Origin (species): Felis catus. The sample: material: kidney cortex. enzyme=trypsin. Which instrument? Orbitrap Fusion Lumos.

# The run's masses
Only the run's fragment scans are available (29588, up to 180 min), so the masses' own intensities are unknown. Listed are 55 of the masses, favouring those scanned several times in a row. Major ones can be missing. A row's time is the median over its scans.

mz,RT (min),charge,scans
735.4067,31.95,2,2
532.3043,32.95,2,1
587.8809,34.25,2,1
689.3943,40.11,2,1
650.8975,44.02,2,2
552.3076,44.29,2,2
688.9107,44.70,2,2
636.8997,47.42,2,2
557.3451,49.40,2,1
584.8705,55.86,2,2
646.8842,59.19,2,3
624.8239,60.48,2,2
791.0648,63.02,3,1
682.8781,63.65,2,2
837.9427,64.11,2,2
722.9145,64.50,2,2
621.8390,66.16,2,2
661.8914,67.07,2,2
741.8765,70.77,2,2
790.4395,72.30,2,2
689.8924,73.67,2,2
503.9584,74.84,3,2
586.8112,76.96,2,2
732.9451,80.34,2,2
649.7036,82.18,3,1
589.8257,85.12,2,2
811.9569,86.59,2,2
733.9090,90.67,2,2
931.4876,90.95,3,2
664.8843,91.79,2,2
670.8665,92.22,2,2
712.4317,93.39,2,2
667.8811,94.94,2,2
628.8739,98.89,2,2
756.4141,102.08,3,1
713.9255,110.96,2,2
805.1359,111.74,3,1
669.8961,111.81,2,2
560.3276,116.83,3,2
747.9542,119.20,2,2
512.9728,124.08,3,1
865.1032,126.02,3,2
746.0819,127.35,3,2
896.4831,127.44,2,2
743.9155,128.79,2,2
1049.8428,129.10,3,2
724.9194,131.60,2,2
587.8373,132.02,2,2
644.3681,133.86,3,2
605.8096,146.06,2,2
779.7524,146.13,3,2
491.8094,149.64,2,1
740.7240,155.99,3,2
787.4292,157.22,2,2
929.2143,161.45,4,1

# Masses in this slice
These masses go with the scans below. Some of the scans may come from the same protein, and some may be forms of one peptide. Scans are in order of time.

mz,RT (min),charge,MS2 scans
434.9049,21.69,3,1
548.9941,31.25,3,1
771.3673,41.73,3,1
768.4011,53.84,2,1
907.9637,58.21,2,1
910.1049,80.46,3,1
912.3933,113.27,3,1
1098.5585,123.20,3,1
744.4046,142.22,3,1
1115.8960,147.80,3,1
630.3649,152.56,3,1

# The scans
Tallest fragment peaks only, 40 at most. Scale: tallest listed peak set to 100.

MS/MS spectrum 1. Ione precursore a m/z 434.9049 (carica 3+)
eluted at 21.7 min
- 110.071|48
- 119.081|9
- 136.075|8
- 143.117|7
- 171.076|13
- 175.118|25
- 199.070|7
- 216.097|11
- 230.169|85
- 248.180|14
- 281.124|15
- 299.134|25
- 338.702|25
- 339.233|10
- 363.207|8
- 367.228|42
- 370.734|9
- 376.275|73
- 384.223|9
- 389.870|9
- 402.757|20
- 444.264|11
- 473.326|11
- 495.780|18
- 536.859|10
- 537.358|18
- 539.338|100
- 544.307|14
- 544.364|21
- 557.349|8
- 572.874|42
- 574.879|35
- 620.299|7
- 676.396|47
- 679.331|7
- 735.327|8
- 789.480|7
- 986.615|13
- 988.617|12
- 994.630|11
Plausible peptides: no reliable match

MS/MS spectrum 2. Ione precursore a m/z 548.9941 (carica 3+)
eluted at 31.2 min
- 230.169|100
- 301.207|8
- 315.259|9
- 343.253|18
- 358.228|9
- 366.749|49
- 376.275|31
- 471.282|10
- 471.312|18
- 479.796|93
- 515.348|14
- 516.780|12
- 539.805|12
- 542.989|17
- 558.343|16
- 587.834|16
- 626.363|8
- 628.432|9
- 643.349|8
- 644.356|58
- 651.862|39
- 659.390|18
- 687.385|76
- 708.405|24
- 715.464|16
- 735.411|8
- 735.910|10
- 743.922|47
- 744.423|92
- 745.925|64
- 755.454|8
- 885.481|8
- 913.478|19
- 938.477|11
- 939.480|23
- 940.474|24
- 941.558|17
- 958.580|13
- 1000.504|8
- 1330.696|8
Plausible peptides:
1. (tmt)-LQSEPESIRK(tmt) (confident)
Assigned peaks:
- 230.17: whole tag
- 315.26: a1
- 343.25: b1
- 366.75: y4^2
- 376.28: y1
- 471.28: y6-NH3^2
- 471.31: b2
- 479.80: y6^2
- 515.35: y2-NH3
- 542.99: precursor-H2O^3
- 558.34: b3
- 587.83: y8^2
- 628.43: y3-NH3
- 643.35: y9-NH3^2
- 651.86: y9^2
- 659.39: a4
- 687.39: b4
- 715.46: y4-NH3
- 885.48: a6
- 913.48: b6
- 941.56: y6-NH3
- 958.58: y6
- 1000.50: b7

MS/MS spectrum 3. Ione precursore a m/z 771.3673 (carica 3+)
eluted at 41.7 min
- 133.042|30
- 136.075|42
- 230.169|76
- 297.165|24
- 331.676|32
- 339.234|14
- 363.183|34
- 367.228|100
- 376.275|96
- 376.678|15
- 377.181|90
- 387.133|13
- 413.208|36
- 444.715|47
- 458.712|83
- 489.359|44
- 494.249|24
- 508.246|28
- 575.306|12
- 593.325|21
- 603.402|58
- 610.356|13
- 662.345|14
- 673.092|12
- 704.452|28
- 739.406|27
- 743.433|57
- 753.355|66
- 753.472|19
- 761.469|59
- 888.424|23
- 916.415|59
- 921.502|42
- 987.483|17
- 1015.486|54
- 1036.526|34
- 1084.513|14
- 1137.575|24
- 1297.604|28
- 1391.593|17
Plausible peptides:
1. (tmt)-HPEC(cam)YVC(cam)TDC(cam)GTNLK(tmt) (confident)
Assigned peaks:
- 133.04: immonium C(cam)
- 136.08: immonium Y
- 230.17: whole tag
- 297.17: b3^2
- 339.23: a1
- 367.23: b1
- 376.28: y1
- 377.18: b4^2
- 387.13: int PEC(cam)
- 458.71: b5^2
- 489.36: y2
- 508.25: b6^2
- 593.33: b3
- 603.40: y3
- 704.45: y4
- 753.36: b4
- 761.47: y5
- 888.42: a5
- 916.42: b5
- 921.50: y6
- 1015.49: b6
- 1036.53: y7
- 1137.58: y8
- 1297.60: y9
- 1391.59: b9

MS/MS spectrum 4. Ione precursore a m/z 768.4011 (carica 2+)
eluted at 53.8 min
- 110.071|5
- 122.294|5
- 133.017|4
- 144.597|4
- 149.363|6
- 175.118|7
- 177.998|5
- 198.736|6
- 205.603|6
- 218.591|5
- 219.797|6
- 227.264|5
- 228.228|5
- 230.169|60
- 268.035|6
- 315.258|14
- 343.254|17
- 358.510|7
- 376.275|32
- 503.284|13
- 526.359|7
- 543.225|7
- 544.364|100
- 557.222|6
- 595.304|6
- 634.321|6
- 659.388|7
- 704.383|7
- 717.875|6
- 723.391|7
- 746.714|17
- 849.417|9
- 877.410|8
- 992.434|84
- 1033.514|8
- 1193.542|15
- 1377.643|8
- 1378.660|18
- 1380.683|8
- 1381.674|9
Plausible peptides:
1. (tmt)-IC(cam)MNEDPAK(tmt) (confident)
Assigned peaks:
- 230.17: whole tag
- 315.26: a1
- 343.25: b1
- 376.28: y1
- 503.28: b2
- 544.36: y3
- 634.32: b3
- 659.39: y4
- 849.42: a5
- 877.41: b5
- 992.43: b6
- 1033.51: y7
- 1193.54: y8

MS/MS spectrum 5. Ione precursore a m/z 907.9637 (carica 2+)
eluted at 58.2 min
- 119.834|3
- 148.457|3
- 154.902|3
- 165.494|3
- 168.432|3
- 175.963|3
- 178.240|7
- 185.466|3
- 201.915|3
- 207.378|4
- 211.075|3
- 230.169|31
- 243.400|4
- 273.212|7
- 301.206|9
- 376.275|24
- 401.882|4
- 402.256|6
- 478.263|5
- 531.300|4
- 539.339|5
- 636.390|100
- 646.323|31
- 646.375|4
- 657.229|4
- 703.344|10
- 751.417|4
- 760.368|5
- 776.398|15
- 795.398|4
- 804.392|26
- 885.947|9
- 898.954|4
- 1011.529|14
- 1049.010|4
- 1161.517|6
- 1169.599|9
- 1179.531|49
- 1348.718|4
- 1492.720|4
Plausible peptides:
1. (tmt)-ATEDGTPYDPYK(tmt) (confident)
Assigned peaks:
- 230.17: whole tag
- 273.21: a1
- 301.21: b1
- 376.28: y1
- 402.26: b2
- 531.30: b3
- 539.34: y2
- 636.39: y3
- 646.32: b4
- 703.34: b5
- 751.42: y4
- 776.40: a6
- 804.39: b6
- 898.95: precursor-H2O^2
- 1011.53: y6
- 1161.52: b9-H2O
- 1169.60: y8
- 1179.53: b9

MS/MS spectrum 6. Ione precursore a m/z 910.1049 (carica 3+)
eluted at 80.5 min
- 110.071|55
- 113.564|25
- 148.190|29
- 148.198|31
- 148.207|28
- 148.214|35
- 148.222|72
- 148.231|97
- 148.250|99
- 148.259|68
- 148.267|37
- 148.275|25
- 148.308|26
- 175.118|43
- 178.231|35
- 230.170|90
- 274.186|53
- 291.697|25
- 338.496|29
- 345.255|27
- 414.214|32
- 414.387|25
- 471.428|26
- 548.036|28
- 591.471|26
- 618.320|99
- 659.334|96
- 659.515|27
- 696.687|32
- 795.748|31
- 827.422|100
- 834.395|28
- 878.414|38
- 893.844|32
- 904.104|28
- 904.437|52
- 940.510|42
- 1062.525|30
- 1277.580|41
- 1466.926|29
Plausible peptides:
1. (tmt)-WENPALGTESHTDSLQN(deam)GSAEVR (fairly confident)
Assigned peaks:
- 110.07: immonium H
- 175.12: y1
- 230.17: whole tag
- 274.19: y2
- 618.32: y6
- 659.33: b3
- 827.42: b5
- 834.40: b13^2
- 904.10: precursor-H2O^3
- 904.44: precursor-H2O^3+i
- 940.51: b6

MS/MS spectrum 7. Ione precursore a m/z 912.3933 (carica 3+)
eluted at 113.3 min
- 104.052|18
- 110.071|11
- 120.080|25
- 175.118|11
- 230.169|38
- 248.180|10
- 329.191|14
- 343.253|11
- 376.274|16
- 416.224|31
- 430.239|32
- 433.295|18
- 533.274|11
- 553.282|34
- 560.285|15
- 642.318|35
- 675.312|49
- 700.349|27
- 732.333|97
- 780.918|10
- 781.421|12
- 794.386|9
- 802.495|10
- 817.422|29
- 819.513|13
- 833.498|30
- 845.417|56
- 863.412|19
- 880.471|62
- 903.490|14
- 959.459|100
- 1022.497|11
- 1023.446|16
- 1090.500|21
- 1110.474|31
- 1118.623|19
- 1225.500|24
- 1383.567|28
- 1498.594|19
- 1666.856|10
Plausible peptides:
1. (tmt)-NSEDGLNMFDGTDSC(cam)YFHSGPR (confident)
Assigned peaks:
- 104.05: immonium M
- 110.07: immonium H
- 120.08: immonium F
- 175.12: y1
- 230.17: whole tag
- 329.19: y3
- 416.22: y4
- 553.28: y5
- 560.29: b3
- 675.31: b4
- 700.35: y6
- 732.33: b5
- 817.42: a6
- 845.42: b6
- 863.41: y7
- 959.46: b7
- 1023.45: y8
- 1090.50: b8
- 1110.47: y9
- 1225.50: y10
- 1383.57: y12
- 1498.59: y13
Probably co-isolated: (tmt)-TSDFNLDQLQGK(tmt) [z=2] - y1 376.27, y2 433.30, b3 533.27, b5 794.39, y5 802.50, b7 1022.50

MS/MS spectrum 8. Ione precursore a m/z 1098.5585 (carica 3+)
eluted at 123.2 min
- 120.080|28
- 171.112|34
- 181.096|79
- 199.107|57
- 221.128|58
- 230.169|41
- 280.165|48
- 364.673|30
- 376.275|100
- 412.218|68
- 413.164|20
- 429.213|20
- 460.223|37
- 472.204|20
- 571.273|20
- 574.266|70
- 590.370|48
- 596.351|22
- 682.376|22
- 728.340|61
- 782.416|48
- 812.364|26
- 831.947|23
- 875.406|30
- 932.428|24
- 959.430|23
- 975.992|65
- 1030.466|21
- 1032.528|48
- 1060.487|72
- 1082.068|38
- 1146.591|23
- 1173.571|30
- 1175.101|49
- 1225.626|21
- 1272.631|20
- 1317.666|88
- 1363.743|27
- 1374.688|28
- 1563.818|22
Plausible peptides:
1. TFPTVNPSTGEVIC(cam)QVAEGDK(tmt)EDVDK(tmt) (confident)
Assigned peaks:
- 120.08: immonium F
- 171.11: int VA
- 181.10: int PT-H2O
- 199.11: int PT
- 221.13: a2
- 230.17: whole tag
- 376.28: y1
- 412.22: int PTVN
- 429.21: b4-H2O
- 472.20: int PSTGE
- 571.27: int PSTGEV
- 590.37: y3
- 596.35: y6^2
- 682.38: y8^2
- 782.42: y10^2
- 831.95: y11^2
- 975.99: y13^2
- 1032.53: y14^2
- 1082.07: y15^2
- 1146.59: y16^2
- 1175.10: y17^2
- 1225.63: y18^2
- 1317.67: y20^2
- 1363.74: y8
- 1374.69: y21^2
- 1563.82: y10

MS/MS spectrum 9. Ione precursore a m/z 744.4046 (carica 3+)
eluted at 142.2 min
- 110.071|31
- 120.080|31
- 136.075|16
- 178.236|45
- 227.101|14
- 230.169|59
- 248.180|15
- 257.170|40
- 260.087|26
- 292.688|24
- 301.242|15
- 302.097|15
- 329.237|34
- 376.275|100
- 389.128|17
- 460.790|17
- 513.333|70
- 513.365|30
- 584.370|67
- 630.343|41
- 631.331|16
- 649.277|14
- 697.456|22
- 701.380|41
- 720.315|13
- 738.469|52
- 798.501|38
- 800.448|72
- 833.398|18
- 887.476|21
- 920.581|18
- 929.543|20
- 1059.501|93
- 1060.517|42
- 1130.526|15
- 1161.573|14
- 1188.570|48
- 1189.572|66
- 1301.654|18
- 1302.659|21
Plausible peptides: no confident match
Seems to contain ions of: (tmt)-VWDAVSGDELMTLAHK(tmt) [z=3] - y1 376.28, y2 513.33, y3 584.37, b3 630.34, y4 697.46, b4 701.38, y5 798.50, b5 800.45, b6 887.48, y6 929.54, b9 1188.57, b10 1301.65

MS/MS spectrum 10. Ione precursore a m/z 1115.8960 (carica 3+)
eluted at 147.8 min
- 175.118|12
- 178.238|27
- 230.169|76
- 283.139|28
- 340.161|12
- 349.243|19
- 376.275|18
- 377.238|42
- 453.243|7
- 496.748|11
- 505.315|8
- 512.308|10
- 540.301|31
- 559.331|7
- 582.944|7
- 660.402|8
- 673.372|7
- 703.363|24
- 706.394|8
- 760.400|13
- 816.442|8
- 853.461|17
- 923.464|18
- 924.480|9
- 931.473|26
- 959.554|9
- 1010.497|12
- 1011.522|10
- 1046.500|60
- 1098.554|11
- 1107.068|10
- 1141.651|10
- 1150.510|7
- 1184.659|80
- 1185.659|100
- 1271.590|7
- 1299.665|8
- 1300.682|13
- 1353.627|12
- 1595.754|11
Plausible peptides:
1. (tmt)-ISENSYSLDDLEIGPGQLSSSAFNSEK(tmt) (confident)
Assigned peaks:
- 230.17: whole tag
- 283.14: int PGQ
- 340.16: int GPGQ
- 376.28: y1
- 505.32: y2
- 559.33: b3
- 673.37: b4
- 706.39: y4
- 760.40: b5
- 853.46: y5
- 923.46: b6
- 924.48: y6
- 931.47: y16-H2O^2
- 1010.50: b7
- 1011.52: y7
- 1098.55: y8
- 1353.63: b10
- 1595.75: b12

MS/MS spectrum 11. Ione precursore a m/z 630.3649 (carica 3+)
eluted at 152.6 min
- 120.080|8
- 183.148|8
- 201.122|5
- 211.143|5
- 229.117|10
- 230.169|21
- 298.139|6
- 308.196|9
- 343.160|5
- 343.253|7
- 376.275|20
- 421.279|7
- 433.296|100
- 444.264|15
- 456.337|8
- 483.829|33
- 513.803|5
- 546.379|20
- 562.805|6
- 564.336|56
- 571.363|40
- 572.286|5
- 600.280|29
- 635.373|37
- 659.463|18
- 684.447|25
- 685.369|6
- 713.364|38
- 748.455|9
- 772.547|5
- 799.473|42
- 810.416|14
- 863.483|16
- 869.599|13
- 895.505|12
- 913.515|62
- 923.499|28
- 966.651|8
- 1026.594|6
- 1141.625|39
Plausible peptides:
1. (tmt)-ILDIDNIDLAMGK(tmt) (confident)
Assigned peaks:
- 201.12: int LD-CO
- 229.12: int LD
- 230.17: whole tag
- 343.16: int IDN
- 343.25: b1
- 376.28: y1
- 433.30: y2
- 456.34: b2
- 564.34: y3
- 571.36: b3
- 635.37: y4
- 684.45: b4
- 748.46: y5
- 799.47: b5
- 863.48: y6
- 895.51: b6-H2O
- 913.52: b6
- 1026.59: b7
- 1141.63: b8

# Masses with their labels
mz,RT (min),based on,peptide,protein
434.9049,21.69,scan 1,unknown,-
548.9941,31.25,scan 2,(tmt)-LQSEPESIRK(tmt),CLTA
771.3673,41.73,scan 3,(tmt)-HPEC(cam)YVC(cam)TDC(cam)GTNLK(tmt),PDLIM1
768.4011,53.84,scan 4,(tmt)-IC(cam)MNEDPAK(tmt),ILK
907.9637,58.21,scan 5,(tmt)-ATEDGTPYDPYK(tmt),OSBP
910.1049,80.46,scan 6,(tmt)-WENPALGTESHTDSLQN(deam)GSAEVR,LIMA1
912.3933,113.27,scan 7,(tmt)-NSEDGLNMFDGTDSC(cam)YFHSGPR,GBE1
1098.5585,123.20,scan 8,TFPTVNPSTGEVIC(cam)QVAEGDK(tmt)EDVDK(tmt),ALDH2
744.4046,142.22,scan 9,unknown,-
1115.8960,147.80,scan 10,(tmt)-ISENSYSLDDLEIGPGQLSSSAFNSEK(tmt),LIMA1
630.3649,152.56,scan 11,(tmt)-ILDIDNIDLAMGK(tmt),TIMM44

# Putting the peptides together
- Scans 6 and 10: 2 peptides of LIM zinc-binding domain-containing protein (LIMA1, A0ABI8ABU0). These scans cover residues 96-118 and 244-270 of its 780 residues.